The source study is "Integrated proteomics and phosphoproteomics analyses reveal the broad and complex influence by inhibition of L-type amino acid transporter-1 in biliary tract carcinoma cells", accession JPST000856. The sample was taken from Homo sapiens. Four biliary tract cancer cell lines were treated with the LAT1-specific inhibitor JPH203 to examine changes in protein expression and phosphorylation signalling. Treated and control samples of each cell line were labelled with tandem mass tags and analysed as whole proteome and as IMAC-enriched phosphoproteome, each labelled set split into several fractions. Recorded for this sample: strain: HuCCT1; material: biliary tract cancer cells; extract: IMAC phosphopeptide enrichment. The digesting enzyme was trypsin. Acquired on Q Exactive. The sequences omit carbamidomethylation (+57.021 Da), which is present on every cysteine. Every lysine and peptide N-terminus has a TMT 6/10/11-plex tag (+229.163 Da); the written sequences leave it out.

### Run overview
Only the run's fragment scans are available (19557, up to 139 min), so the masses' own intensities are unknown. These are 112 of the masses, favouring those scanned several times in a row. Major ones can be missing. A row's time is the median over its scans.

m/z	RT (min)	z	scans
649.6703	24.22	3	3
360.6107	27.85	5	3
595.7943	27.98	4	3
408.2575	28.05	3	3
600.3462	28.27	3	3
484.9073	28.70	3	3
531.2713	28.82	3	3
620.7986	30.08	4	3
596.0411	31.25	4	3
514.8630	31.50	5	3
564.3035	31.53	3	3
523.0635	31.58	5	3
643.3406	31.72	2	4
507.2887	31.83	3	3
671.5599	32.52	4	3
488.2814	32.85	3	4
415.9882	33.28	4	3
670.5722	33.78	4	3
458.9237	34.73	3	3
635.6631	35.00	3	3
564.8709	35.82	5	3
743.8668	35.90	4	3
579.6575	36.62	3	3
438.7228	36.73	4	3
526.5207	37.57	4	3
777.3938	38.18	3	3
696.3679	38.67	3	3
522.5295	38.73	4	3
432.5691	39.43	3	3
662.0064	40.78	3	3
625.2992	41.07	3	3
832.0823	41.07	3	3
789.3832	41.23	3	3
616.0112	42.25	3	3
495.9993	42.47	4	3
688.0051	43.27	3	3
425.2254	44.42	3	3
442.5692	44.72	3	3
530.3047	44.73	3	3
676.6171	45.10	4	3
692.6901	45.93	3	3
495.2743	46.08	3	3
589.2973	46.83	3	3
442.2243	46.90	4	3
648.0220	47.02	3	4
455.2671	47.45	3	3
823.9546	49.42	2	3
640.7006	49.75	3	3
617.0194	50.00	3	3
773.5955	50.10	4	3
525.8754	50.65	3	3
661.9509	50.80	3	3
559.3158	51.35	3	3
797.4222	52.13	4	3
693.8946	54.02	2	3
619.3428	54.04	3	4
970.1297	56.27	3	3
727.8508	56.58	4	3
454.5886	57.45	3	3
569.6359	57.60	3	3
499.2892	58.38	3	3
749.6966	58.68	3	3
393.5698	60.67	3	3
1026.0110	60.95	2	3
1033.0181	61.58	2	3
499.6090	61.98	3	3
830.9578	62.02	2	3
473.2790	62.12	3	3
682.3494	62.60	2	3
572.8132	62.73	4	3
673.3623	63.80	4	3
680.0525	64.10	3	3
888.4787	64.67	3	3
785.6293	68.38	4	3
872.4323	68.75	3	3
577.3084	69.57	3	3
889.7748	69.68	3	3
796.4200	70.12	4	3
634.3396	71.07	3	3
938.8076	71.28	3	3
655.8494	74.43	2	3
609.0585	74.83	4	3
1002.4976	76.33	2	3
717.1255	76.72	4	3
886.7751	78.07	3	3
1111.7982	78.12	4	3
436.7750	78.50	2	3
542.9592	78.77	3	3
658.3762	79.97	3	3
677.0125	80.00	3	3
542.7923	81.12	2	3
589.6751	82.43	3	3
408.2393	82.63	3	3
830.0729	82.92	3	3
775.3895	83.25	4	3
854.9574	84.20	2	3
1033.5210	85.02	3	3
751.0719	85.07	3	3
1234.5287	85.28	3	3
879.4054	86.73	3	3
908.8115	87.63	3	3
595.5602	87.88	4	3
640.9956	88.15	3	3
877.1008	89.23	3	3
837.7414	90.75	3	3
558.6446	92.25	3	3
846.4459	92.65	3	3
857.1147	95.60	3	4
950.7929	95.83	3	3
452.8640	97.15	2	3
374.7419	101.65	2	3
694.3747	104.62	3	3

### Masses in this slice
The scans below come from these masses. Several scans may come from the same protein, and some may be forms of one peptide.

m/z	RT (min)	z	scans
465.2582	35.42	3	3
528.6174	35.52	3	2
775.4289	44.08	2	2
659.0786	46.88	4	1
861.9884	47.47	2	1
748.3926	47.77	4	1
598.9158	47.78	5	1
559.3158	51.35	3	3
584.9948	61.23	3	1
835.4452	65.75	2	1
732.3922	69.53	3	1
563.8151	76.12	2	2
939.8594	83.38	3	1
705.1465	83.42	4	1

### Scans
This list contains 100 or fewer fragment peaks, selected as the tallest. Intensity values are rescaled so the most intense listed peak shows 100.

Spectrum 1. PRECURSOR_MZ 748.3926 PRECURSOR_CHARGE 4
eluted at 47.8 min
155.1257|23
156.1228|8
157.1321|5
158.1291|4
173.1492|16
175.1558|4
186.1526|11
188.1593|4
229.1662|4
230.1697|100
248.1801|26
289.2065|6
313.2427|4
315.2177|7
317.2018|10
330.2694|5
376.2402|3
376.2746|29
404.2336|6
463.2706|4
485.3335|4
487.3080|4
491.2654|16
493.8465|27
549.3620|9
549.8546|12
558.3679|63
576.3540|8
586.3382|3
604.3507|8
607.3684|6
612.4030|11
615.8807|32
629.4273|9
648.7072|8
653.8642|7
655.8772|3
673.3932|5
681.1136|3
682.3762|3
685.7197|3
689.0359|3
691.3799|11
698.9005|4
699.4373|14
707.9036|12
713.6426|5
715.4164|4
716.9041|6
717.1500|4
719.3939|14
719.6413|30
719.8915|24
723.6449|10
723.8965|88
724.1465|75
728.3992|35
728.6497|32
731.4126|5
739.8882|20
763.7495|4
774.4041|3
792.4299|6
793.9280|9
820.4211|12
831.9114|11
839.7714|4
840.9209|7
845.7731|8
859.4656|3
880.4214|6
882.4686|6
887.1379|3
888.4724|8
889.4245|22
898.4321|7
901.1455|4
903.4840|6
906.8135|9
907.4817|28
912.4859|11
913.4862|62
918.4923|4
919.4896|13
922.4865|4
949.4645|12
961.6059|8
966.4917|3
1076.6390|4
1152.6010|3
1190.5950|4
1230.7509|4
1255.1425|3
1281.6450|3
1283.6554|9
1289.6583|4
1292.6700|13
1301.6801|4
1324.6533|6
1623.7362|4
Assignments:
230.17	cleaved tag
289.21	a1
315.22	y3²⁺
317.20	b1
376.24	a2
376.27	y1
404.23	b2
463.27	a3
485.33	y4-NH3²⁺
491.27	b3
493.85	y4²⁺
549.36	y5-H2O²⁺
549.85	y5-NH3²⁺
558.37	y5²⁺
576.35	a4
586.34	b4-H2O
604.35	b4
607.37	y6-NH3²⁺
612.40	y3-NH3
615.88	y6²⁺
629.43	y3
653.86	b8²⁺
673.39	y7²⁺
682.38	b9²⁺
691.38	b5
707.90	y8-H3PO4²⁺
723.90	p-H3PO4⁴⁺
724.15	p-H3PO4⁴⁺ M+1
739.89	b10²⁺
774.40	b11-H3PO4²⁺
792.43	a6
793.93	y10-H3PO4²⁺
820.42	b6
831.91	b12-H3PO4²⁺
889.42	b13-H3PO4²⁺
949.46	b7
1230.75	y6
ID: SSSISEEKGDS[Phospho]DDEKPRK 0.99
Source protein: Apoptotic chromatin condensation inducer in the nucleus (ACIN1, Q9UKV3)

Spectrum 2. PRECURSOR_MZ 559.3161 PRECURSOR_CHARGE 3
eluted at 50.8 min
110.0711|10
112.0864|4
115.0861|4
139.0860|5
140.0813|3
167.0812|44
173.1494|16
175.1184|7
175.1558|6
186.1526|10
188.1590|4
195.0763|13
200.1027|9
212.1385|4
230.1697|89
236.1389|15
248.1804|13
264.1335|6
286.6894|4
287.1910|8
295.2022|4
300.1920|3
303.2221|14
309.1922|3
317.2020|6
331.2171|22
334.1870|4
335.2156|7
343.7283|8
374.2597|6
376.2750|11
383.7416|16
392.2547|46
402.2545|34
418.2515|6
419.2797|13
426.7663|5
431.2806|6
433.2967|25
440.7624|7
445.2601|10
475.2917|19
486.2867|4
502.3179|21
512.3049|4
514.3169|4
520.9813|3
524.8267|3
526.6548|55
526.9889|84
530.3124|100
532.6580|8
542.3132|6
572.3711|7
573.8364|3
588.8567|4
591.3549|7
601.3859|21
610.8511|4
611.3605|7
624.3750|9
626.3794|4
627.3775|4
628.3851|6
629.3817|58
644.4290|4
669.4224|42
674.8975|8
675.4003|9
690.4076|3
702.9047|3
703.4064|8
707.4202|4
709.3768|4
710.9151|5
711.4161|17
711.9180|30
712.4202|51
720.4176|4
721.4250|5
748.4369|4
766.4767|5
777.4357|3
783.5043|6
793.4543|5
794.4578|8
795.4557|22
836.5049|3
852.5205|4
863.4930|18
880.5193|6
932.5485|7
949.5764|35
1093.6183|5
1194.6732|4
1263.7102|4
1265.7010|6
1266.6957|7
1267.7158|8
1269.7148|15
Assignments:
112.09	R-NH3 immonium
200.10	int. AQ
230.17	cleaved tag
286.69	y3-NH3²⁺
295.20	y3²⁺
303.22	a1
331.22	b1
335.22	y4-NH3²⁺
343.73	y4²⁺
374.26	a2
376.28	y1
383.74	y5-NH3²⁺
392.25	y5²⁺
402.25	b2
426.77	y6-H3PO4²⁺
433.30	y2
475.29	y7-H3PO4²⁺
502.32	a3
512.30	b3-H2O
524.83	y8-H3PO4²⁺
526.65	p-H3PO4³⁺
526.99	p-H3PO4³⁺ M+1
530.31	b3
572.37	y3-NH3
588.86	y9-H3PO4²⁺
601.39	a4
624.38	y10-H3PO4²⁺
629.38	b4
669.42	y4-NH3
766.48	y5-NH3
783.50	y5
795.46	b6-H3PO4
852.52	y6-H3PO4
949.58	y7-H3PO4
ID: TAQVPS[Phospho]PPRGK 0.99
Source protein: Apoptotic chromatin condensation inducer in the nucleus (ACIN1, Q9UKV3)

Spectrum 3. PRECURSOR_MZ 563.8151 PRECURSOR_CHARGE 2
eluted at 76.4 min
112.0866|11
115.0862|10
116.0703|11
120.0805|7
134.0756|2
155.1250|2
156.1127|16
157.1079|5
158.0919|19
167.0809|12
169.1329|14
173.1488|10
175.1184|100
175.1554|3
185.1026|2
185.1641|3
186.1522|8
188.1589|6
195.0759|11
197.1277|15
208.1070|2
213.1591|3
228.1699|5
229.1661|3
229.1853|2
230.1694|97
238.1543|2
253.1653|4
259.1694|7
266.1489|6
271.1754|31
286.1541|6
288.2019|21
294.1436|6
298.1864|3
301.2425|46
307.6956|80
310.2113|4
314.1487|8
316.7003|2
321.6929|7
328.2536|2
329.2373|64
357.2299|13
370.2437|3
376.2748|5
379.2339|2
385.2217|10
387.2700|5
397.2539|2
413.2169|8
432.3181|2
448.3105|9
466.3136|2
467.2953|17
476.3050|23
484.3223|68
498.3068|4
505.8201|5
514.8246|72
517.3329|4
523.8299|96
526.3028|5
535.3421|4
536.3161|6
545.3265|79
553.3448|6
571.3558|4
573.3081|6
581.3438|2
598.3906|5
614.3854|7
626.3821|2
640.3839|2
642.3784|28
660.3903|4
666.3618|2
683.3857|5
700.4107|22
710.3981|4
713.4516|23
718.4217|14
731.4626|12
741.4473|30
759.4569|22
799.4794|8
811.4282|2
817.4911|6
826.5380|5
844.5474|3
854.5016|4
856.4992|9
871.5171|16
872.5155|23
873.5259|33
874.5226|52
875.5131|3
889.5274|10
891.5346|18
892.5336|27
Assignments:
112.09	R-NH3 immonium
120.08	F immonium
157.11	y1-H2O
158.09	y1-NH3
169.13	int. PV-CO
175.12	y1
185.16	int. VI-CO
197.13	int. PV
213.16	int. VI
230.17	cleaved tag
271.18	y2-NH3
288.20	y2
301.24	a1
310.21	int. PVI
329.24	b1
370.24	y3-NH3
387.27	y3
448.31	a2
466.31	y4-H2O
467.30	y4-NH3
476.31	b2
484.32	y4
514.82	p-H3PO4²⁺
545.33	b3-H3PO4
553.34	y5-H3PO4
642.38	b4-H3PO4
700.41	y6-H3PO4
741.45	b5-H3PO4
ID: VFS[Phospho]PVIR 0.99
Source protein: Protein capicua homolog (CIC, Q96RK0)

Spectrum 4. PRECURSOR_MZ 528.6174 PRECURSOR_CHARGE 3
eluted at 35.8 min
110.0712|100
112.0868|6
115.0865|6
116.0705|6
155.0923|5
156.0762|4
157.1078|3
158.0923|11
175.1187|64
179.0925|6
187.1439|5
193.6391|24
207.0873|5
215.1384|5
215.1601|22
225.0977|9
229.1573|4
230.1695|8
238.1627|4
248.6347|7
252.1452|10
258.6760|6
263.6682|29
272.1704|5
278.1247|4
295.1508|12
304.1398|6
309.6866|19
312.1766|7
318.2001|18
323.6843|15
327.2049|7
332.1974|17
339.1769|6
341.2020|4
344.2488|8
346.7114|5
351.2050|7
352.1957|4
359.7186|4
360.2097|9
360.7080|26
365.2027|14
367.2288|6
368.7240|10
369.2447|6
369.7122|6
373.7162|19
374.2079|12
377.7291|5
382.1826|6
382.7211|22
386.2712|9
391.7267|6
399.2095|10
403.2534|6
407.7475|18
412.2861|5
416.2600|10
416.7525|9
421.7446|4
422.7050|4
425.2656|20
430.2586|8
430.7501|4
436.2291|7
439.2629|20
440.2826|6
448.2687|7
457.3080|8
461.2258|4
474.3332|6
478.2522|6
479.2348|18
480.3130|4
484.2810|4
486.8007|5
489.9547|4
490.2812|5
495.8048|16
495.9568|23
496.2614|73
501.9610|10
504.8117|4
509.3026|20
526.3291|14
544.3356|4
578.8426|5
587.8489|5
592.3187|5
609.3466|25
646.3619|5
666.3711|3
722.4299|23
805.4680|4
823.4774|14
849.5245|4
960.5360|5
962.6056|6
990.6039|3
Assignments:
110.07	H immonium
112.09	R-NH3 immonium
157.11	y1-H2O
158.09	y1-NH3
175.12	y1
187.14	int. TL-CO
193.64	b1²⁺
207.09	int. SH-H2O
215.14	int. TL
225.10	int. SH
229.16	b2²⁺
230.17	cleaved tag
248.63	y4²⁺
263.67	b3-H3PO4²⁺
295.15	y2-NH3
304.14	b3-NH3²⁺
312.18	y2
332.20	b4-H3PO4²⁺
352.20	int. HTL
382.18	y3-NH3
382.72	b5-H3PO4²⁺
386.27	b1
399.21	y3
422.71	b5-H2O²⁺
439.26	b6-H3PO4²⁺
440.28	b2-NH3
457.31	b2
478.25	y4-H2O
479.23	y4-NH3
495.80	b7-H3PO4²⁺
495.96	p-H3PO4³⁺
496.26	y4
526.33	b3-H3PO4
544.34	b8-H3PO4²⁺
587.85	b9-H3PO4²⁺
592.32	y5-NH3
609.35	y5
722.43	y6
805.47	y7-H2O
823.48	y7
960.54	y8
990.60	b7-H3PO4
ID: RAS[Phospho]HTLLPSHR 0.99
Source protein: Apoptotic chromatin condensation inducer in the nucleus (ACIN1, Q9UKV3)

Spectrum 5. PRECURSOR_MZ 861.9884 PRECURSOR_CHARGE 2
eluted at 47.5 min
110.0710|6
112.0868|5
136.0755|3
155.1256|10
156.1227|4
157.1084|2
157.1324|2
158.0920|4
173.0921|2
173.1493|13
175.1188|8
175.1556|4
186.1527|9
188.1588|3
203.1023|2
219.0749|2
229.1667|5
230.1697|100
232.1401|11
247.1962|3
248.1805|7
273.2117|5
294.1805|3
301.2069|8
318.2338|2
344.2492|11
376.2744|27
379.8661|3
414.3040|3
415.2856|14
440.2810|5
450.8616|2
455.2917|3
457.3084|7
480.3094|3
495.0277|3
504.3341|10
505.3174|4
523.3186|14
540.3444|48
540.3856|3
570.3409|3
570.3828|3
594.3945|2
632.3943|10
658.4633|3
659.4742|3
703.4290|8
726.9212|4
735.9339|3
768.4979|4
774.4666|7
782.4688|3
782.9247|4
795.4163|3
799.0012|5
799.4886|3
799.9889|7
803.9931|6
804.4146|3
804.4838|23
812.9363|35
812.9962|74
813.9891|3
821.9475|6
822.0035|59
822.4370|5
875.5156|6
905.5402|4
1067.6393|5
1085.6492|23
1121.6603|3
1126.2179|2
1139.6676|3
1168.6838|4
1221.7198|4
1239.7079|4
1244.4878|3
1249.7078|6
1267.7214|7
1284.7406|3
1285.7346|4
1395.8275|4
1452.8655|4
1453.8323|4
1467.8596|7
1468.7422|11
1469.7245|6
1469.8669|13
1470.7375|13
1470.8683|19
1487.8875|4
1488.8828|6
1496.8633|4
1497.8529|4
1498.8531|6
Assignments:
112.09	R-NH3 immonium
230.17	cleaved tag
273.21	a1
301.21	b1
376.27	y1
440.28	b2-NH3
457.31	b2
504.33	y2
540.34	b3-H3PO4
632.39	y3
703.43	y4
774.47	y5
813.00	p-H3PO4²⁺
875.52	y6
1067.64	y8-H2O
1085.65	y8
1121.66	b9-H3PO4
1168.68	y9-H3PO4
ID: ART[Phospho]PLTAAQQK 0.98
Source protein: Protein capicua homolog (CIC, Q96RK0)

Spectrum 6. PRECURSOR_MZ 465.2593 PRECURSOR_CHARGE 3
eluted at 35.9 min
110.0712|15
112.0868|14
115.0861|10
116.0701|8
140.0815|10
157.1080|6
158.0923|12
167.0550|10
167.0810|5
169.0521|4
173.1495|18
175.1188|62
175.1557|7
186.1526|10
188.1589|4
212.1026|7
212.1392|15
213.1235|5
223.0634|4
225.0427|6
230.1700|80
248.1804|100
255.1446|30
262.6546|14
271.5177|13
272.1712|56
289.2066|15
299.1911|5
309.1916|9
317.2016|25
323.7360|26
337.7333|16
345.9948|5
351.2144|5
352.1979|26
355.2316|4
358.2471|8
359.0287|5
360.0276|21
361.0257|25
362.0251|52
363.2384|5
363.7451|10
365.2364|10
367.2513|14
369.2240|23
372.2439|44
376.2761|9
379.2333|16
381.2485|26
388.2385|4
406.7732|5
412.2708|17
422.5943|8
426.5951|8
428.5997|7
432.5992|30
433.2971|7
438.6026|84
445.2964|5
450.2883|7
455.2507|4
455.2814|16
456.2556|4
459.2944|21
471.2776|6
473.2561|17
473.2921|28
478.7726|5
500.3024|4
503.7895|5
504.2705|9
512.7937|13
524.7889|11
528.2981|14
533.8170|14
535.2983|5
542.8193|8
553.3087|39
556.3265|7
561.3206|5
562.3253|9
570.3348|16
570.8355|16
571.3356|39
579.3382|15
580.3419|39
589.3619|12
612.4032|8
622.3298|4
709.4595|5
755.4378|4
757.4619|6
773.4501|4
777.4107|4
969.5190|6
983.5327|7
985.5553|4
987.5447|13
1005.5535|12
Assignments:
112.09	R-NH3 immonium
157.11	y1-H2O
158.09	y1-NH3
175.12	y1
230.17	cleaved tag
255.14	y2-NH3
272.17	y2
289.21	a1
317.20	b1
337.73	b2²⁺
351.21	y3-H2O
352.20	y3-NH3
369.22	y3
372.24	b3-H3PO4²⁺
432.60	p-H3PO4³⁺
456.26	y4
504.27	b5-H2O²⁺
535.30	y5-H2O
553.31	y5
622.33	y6-H3PO4
ID: SKS[Phospho]PSPPR 0.99
Source protein: Apoptotic chromatin condensation inducer in the nucleus (ACIN1, Q9UKV3)

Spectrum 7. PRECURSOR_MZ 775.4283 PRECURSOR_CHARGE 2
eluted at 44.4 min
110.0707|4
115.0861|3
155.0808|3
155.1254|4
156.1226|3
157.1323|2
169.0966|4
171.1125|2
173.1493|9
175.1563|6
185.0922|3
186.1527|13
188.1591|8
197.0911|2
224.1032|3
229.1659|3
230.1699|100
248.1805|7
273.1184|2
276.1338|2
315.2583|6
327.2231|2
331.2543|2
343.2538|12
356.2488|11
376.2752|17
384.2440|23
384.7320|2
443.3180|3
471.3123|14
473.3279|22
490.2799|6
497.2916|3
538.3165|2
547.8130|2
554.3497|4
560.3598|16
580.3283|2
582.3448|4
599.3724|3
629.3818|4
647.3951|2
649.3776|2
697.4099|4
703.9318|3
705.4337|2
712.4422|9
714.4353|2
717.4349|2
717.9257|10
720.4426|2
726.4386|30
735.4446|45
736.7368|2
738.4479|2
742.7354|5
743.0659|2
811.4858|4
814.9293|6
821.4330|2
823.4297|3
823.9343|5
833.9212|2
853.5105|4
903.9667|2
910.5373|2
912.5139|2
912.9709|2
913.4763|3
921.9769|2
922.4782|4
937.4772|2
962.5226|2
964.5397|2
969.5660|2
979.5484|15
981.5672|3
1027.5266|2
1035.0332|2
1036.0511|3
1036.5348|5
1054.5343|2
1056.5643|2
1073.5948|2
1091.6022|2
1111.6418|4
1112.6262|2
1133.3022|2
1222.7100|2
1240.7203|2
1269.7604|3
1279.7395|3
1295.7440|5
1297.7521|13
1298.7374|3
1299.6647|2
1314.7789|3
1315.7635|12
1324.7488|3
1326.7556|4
Assignments:
230.17	cleaved tag
315.26	a1
343.25	b1
376.28	y1
443.32	a2
471.31	b2
473.33	y2
490.28	b7-H3PO4²⁺
599.37	y4-H3PO4
697.41	b4
726.44	p-H3PO4²⁺
853.51	b5
910.54	b6
979.55	b7-H3PO4
981.57	y7-H3PO4
ID: LQPERGS[Phospho]PK 0.99
Source protein: Apoptotic chromatin condensation inducer in the nucleus (ACIN1, Q9UKV3)

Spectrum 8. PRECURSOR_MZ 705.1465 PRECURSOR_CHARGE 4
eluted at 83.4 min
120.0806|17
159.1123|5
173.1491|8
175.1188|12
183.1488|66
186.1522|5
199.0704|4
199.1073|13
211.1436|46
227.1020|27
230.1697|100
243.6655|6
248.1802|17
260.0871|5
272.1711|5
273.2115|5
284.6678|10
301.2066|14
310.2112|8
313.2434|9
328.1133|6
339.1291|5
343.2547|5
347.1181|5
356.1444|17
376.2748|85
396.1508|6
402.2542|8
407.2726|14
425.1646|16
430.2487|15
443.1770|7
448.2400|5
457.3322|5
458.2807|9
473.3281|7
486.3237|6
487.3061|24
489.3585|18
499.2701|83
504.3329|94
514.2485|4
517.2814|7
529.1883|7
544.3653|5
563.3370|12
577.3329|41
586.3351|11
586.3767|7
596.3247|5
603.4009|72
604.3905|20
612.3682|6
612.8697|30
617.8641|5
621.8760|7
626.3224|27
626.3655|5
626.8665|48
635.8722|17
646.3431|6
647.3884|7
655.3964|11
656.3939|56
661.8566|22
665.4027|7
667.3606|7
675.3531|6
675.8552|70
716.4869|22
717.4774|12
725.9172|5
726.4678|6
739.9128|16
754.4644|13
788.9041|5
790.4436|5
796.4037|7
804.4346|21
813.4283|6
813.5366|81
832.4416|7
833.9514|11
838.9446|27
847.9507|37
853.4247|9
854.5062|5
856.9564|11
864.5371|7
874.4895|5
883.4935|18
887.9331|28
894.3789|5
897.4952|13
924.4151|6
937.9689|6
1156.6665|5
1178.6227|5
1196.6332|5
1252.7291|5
Assignments:
183.15	int. LP-CO
199.11	int. PE-CO
211.14	int. LP
227.10	int. PE
230.17	cleaved tag
273.21	a1
301.21	b1
310.21	int. VLP
356.14	int. PEE
376.27	y1
402.25	a2
407.27	y5²⁺
430.25	b2
443.18	int. PEES
457.33	int. KV
486.32	y2-H2O
487.31	y2-NH3
499.27	b3-H3PO4
504.33	y2
577.33	b7-H3PO4²⁺
586.38	y3-NH3
596.32	b4-H3PO4
603.40	y3
612.87	y9-NH3²⁺
626.32	b7²⁺
626.87	b8-H3PO4²⁺
655.40	int. PAEK
667.36	b5-H3PO4
675.86	b8²⁺
716.49	y4
725.92	y11-NH3²⁺
739.91	b10-H3PO4²⁺
754.46	int. PAEKV
788.90	b10²⁺
796.40	b6-H3PO4
804.43	b11-H3PO4²⁺
813.54	y5
847.95	b12-H3PO4²⁺
853.42	b11²⁺
887.93	b12-H2O²⁺
894.38	b6
937.97	b13-NH3²⁺
1252.73	b8-H3PO4
ID: AES[Phospho]PAEKVPEESVLPLVQK 0.99
Source protein: Apoptotic chromatin condensation inducer in the nucleus (ACIN1, Q9UKV3)

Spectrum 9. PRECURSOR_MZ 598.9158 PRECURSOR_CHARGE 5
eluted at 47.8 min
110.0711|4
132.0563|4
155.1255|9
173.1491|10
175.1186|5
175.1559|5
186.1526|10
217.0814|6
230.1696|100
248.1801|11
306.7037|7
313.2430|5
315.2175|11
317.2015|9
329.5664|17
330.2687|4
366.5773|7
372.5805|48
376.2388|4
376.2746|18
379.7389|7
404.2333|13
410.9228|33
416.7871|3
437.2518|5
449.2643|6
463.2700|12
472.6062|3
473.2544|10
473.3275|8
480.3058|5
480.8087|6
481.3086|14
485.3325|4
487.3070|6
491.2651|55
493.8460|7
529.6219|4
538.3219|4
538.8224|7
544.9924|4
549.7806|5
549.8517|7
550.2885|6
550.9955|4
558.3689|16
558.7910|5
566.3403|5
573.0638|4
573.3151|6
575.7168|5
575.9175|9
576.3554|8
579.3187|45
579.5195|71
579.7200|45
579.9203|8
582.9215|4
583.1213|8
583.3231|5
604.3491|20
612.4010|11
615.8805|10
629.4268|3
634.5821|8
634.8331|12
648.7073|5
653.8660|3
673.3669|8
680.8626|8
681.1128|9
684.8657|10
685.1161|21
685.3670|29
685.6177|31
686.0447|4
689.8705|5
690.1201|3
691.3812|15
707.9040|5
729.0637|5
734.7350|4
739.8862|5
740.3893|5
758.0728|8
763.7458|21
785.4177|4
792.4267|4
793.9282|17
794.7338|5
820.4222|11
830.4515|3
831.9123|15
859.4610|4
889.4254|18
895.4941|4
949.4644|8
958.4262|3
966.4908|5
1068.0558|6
The same neutral mass as scan 1, in a different charge state and at about the same time. Shared peaks include that scan's b8²⁺, b10²⁺, y1, y3, y3²⁺, y4²⁺, y5²⁺ and y6²⁺.
Assignments:
217.08	int. SE
230.17	cleaved tag
306.70	y3-NH3²⁺
315.22	y3²⁺
317.20	b1
329.57	y4³⁺
372.58	y5³⁺
376.24	a2
376.27	y1
404.23	b2
410.92	y6³⁺
449.26	y7³⁺
463.27	a3
473.25	b3-H2O
485.33	y4-NH3²⁺
487.31	int. EK
491.27	b3
493.85	y4²⁺
549.85	y5-NH3²⁺
558.37	y5²⁺
576.36	a4
579.32	p-H3PO4⁵⁺
579.52	p-H3PO4⁵⁺ M+1
579.72	p-H3PO4⁵⁺ M+2
579.92	p-H3PO4⁵⁺ M+3
604.35	b4
612.40	y3-NH3
615.88	y6²⁺
629.43	y3
653.87	b8²⁺
673.37	b5-H2O
691.38	b5
707.90	y8-H3PO4²⁺
739.89	b10²⁺
740.39	b10²⁺ M+1
792.43	a6
793.93	y10-H3PO4²⁺
820.42	b6
831.91	b12-H3PO4²⁺
889.43	b13-H3PO4²⁺
949.46	b7
ID: SSSISEEKGDS[Phospho]DDEKPRK 0.99
Source protein: Apoptotic chromatin condensation inducer in the nucleus (ACIN1, Q9UKV3)

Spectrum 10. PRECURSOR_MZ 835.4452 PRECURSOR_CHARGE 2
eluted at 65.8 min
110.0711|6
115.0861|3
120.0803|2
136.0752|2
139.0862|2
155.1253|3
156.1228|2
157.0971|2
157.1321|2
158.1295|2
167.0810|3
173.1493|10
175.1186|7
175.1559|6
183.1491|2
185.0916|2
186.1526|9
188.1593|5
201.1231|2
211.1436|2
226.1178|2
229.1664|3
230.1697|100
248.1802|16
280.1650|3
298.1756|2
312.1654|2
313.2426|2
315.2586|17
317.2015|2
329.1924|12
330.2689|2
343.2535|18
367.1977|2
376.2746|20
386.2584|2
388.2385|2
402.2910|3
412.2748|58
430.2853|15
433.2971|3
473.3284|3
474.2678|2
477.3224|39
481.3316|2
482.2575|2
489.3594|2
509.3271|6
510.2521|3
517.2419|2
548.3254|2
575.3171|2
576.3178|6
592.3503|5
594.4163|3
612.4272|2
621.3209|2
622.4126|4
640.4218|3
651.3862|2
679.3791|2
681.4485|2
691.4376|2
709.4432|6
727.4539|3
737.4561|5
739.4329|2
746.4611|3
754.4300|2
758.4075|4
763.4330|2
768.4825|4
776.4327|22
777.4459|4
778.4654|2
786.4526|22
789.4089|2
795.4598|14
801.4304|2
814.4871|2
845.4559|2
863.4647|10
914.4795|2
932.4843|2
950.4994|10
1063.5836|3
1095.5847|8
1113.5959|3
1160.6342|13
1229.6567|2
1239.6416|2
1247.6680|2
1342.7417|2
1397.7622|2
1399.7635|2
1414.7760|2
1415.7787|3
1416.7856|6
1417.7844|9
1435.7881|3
Assignments:
157.10	int. SP-CO
167.08	int. SP-H2O
183.15	int. PL-CO
185.09	int. SP
201.12	int. LS
211.14	int. PL
230.17	cleaved tag
280.17	int. PLS-H2O
298.18	int. PLS
315.26	a1
343.25	b1
376.27	y1
412.27	b2-H3PO4
477.32	y2
482.26	a2
509.33	b3-H3PO4
510.25	b2
575.32	y3-NH3
592.35	y3
622.41	b4-H3PO4
679.38	y4
709.44	b5-H3PO4
776.43	y5
786.45	p-H3PO4²⁺
789.41	b5-H2O
845.46	y6-H2O
863.46	y6
932.48	y7-H2O
950.50	y7
1063.58	y8
1095.58	b9-H3PO4
1160.63	y9
1229.66	y10-H3PO4
ID: LS[Phospho]PLSSPSDTK 0.99
Source protein: Apoptotic chromatin condensation inducer in the nucleus (ACIN1, Q9UKV3)

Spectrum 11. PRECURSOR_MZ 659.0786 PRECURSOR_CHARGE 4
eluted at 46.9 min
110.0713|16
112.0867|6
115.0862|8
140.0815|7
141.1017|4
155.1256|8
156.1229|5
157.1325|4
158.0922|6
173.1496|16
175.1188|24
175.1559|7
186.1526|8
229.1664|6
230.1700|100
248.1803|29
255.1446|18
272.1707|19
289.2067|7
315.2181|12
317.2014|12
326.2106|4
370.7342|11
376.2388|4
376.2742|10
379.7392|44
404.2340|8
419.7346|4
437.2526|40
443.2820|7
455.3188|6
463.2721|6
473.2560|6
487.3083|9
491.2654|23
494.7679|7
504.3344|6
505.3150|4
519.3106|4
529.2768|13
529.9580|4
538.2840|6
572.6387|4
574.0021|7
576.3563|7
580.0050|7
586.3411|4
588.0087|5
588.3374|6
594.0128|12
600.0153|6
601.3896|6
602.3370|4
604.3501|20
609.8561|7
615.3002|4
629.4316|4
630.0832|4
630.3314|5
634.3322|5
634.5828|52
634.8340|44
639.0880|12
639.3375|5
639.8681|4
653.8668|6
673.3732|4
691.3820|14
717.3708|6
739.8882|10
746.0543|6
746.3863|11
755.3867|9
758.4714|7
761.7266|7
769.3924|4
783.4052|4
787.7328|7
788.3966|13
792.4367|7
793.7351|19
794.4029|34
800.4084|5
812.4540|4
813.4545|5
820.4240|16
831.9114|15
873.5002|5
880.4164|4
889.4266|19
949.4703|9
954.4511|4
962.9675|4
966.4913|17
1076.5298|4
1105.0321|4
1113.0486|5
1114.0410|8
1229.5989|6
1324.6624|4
Relative to scan 1, this peptide measures about 357.26 Da lighter. Shared peaks include that scan's b2, b3, b4, b5, b6, b7, b8²⁺ and b10²⁺. Shifted by that mass, divided by the ion's charge: scan 1's y3 to 272.17 (y2 here), y4²⁺ to 315.22 (y3²⁺ here), y5²⁺ to 379.74 (y4²⁺ here), y6 to 873.50 (y5 here), y6²⁺ to 437.25 (y5²⁺ here).
Assignments:
112.09	R-NH3 immonium
158.09	y1-NH3
175.12	y1
230.17	cleaved tag
255.14	y2-NH3
272.17	y2
289.21	a1
315.22	y3²⁺
317.20	b1
370.73	y4-H2O²⁺
376.24	a2
379.74	y4²⁺
404.23	b2
437.25	y5²⁺
455.32	int. KP
463.27	a3
473.26	b3-H2O
487.31	int. EK
491.27	b3
494.77	y6²⁺
529.28	y7-H3PO4²⁺
576.36	a4
586.34	b4-H2O
602.34	int. DEK
604.35	b4
615.30	y9-H3PO4²⁺
629.43	y3
634.58	p-H3PO4⁴⁺
634.83	p-H3PO4⁴⁺ M+1
653.87	b8²⁺
673.37	b5-H2O
691.38	b5
739.89	b10²⁺
758.47	y4
820.42	b6
831.91	b12-H3PO4²⁺
873.50	y5
889.43	b13-H3PO4²⁺
949.47	b7
966.49	y13-H3PO4²⁺
1229.60	y9-H3PO4
ID: SSSISEEKGDS[Phospho]DDEKPR 0.99
Source protein: Apoptotic chromatin condensation inducer in the nucleus (ACIN1, Q9UKV3)

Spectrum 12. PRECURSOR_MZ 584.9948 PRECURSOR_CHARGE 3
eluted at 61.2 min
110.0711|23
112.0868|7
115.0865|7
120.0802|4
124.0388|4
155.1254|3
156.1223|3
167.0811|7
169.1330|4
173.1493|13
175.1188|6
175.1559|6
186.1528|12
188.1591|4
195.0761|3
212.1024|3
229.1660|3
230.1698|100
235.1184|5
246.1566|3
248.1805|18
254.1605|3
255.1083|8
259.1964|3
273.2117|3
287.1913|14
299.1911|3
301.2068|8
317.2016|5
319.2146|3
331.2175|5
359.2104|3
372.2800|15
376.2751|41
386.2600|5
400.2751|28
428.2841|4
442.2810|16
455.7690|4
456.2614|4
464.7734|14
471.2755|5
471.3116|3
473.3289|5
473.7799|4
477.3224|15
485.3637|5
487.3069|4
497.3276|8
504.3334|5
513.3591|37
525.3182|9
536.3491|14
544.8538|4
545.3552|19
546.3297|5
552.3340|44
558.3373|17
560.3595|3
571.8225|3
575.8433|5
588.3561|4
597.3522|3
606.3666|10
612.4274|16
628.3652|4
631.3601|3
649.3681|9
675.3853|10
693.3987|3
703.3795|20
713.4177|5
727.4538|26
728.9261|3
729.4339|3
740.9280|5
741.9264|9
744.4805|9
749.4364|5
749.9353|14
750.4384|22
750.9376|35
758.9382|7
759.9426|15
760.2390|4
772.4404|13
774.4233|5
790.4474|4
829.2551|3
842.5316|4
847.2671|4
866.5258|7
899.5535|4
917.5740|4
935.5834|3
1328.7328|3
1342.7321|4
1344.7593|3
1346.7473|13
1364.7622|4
Assignments:
112.09	R-NH3 immonium
230.17	cleaved tag
259.20	a1
287.19	b1
372.28	a2
376.28	y1
400.28	b2
442.28	b6²⁺
464.77	y6-H3PO4²⁺
477.32	y2
485.36	a3
513.36	b3
525.32	b8-H3PO4²⁺
552.33	p-H3PO4³⁺
571.82	y8-H3PO4²⁺
588.36	y3-H2O
606.37	y3
612.43	b4
628.37	y9-H3PO4²⁺
675.39	y4-H3PO4
727.45	b5
772.44	y5-H3PO4
866.53	b6-NH3
ID: GLLVDRPS[Phospho]ETK 0.99
Source protein: Apoptotic chromatin condensation inducer in the nucleus (ACIN1, Q9UKV3)

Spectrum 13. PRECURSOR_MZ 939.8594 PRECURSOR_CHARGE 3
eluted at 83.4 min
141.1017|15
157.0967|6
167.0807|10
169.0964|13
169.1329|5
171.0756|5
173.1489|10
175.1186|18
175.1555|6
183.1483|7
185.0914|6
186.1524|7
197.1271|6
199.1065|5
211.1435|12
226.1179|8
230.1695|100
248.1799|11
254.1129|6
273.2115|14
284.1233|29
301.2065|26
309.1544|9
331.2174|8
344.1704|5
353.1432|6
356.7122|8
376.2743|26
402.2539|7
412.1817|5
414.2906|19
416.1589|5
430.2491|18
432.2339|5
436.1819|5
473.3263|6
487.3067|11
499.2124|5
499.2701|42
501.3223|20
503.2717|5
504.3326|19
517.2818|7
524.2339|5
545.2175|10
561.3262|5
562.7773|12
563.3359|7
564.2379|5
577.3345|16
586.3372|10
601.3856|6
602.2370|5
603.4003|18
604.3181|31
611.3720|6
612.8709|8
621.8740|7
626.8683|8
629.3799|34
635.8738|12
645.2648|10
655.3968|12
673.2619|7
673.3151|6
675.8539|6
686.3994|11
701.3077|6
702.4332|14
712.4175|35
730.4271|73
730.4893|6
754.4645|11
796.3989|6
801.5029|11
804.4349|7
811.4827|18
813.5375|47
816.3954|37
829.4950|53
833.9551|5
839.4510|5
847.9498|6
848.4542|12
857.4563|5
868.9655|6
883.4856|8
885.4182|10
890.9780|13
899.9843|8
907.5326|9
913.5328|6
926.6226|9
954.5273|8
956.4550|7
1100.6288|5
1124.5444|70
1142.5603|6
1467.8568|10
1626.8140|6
The same neutral mass as scan 8, at another charge and at about the same time. The peaks in common include scan 8's b1, b2, b8²⁺, y1, y2, y3 and y5.
Assignments:
230.17	cleaved tag
273.21	a1
301.21	b1
376.27	y1
402.25	a2
430.25	b2
487.31	y2-NH3
499.27	b3-H3PO4
504.33	y2
577.33	b7-H3PO4²⁺
603.40	y3
612.87	y9-NH3²⁺
626.87	b8-H3PO4²⁺
655.40	int. PAEK
675.85	b8²⁺
754.46	int. PAEKV
796.40	b6-H3PO4
804.43	b11-H3PO4²⁺
813.54	y5
847.95	b12-H3PO4²⁺
848.45	b12-H3PO4²⁺ M+1
926.62	y6
1467.86	y11
ID: AES[Phospho]PAEKVPEESVLPLVQK 0.99
Source protein: Apoptotic chromatin condensation inducer in the nucleus (ACIN1, Q9UKV3)

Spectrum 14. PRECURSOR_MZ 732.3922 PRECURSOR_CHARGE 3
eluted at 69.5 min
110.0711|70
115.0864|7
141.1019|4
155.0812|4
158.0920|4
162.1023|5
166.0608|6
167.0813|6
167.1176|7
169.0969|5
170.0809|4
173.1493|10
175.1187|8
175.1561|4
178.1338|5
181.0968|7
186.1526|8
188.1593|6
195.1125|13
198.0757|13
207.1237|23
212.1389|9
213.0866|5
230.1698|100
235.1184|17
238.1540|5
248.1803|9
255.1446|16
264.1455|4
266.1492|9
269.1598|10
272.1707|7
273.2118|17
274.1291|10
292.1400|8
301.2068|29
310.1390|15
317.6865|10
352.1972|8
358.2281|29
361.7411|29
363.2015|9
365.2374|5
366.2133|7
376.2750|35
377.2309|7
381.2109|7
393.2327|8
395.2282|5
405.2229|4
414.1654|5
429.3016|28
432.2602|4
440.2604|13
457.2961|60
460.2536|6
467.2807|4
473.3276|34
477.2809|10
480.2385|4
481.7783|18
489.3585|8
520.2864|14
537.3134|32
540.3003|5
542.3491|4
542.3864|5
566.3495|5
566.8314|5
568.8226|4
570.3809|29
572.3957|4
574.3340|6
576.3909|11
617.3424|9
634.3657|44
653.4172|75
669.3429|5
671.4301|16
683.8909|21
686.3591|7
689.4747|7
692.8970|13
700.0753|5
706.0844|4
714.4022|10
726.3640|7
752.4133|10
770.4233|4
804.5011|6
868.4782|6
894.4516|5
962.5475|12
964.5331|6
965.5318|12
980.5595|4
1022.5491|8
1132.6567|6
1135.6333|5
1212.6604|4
Assignments:
110.07	H immonium
141.10	int. PA-CO
155.08	int. GP
158.09	y1-NH3
167.12	int. PP-CO
169.10	int. PA
175.12	y1
195.11	int. PP
207.12	int. PH-CO
213.09	int. PD
230.17	cleaved tag
235.12	int. PH
255.14	y2-NH3
266.15	int. PPA
269.16	y5²⁺
272.17	y2
273.21	a1
292.14	int. GPH
301.21	b1
310.14	int. PPD
317.69	y6²⁺
358.23	b2
363.20	int. PPPA
366.21	y7²⁺
405.22	int. LGPH
429.30	a3
440.26	y4
457.30	b3
460.25	int. PPPPA
520.29	y5-NH3
537.31	y5
542.39	a4
570.38	b4
617.34	y6-NH3
634.37	y6
653.42	b5-H3PO4
683.89	b12-H3PO4²⁺
868.48	y8
962.55	b8-H3PO4
965.53	y9
1022.55	y10
1132.66	b10-H3PO4
1135.63	y11
ID: AGVLT[Phospho]PPDLGPHPPPPAPR 0.99
Source protein: Protein capicua homolog (CIC, Q96RK0)

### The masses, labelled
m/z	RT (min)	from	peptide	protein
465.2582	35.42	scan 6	SKS[Phospho]PSPPR	ACIN1
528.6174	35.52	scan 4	RAS[Phospho]HTLLPSHR	ACIN1
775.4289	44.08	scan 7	LQPERGS[Phospho]PK	ACIN1
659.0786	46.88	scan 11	SSSISEEKGDS[Phospho]DDEKPR	ACIN1
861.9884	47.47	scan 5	ART[Phospho]PLTAAQQK	CIC
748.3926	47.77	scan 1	SSSISEEKGDS[Phospho]DDEKPRK	ACIN1
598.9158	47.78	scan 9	SSSISEEKGDS[Phospho]DDEKPRK	ACIN1
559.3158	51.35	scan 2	TAQVPS[Phospho]PPRGK	ACIN1
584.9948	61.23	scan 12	GLLVDRPS[Phospho]ETK	ACIN1
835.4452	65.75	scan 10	LS[Phospho]PLSSPSDTK	ACIN1
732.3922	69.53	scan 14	AGVLT[Phospho]PPDLGPHPPPPAPR	CIC
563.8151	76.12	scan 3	VFS[Phospho]PVIR	CIC
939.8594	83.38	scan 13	AES[Phospho]PAEKVPEESVLPLVQK	ACIN1
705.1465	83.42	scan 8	AES[Phospho]PAEKVPEESVLPLVQK	ACIN1

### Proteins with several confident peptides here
- Scans 1, 2, 4, 6, 7, 8, 9, 10, 11, 12 and 13: 9 peptides of Apoptotic chromatin condensation inducer in the nucleus (ACIN1, Q9UKV3). These scans cover residues 206-223, 384-391, 477-506, 559-569, 723-731, 999-1009 and 1097-1107 of its 1341 residues.
- Scans 3, 5 and 14: 3 peptides of Protein capicua homolog (CIC, Q96RK0). These scans cover residues 470-480, 670-688 and 1403-1409 of its 2517 residues.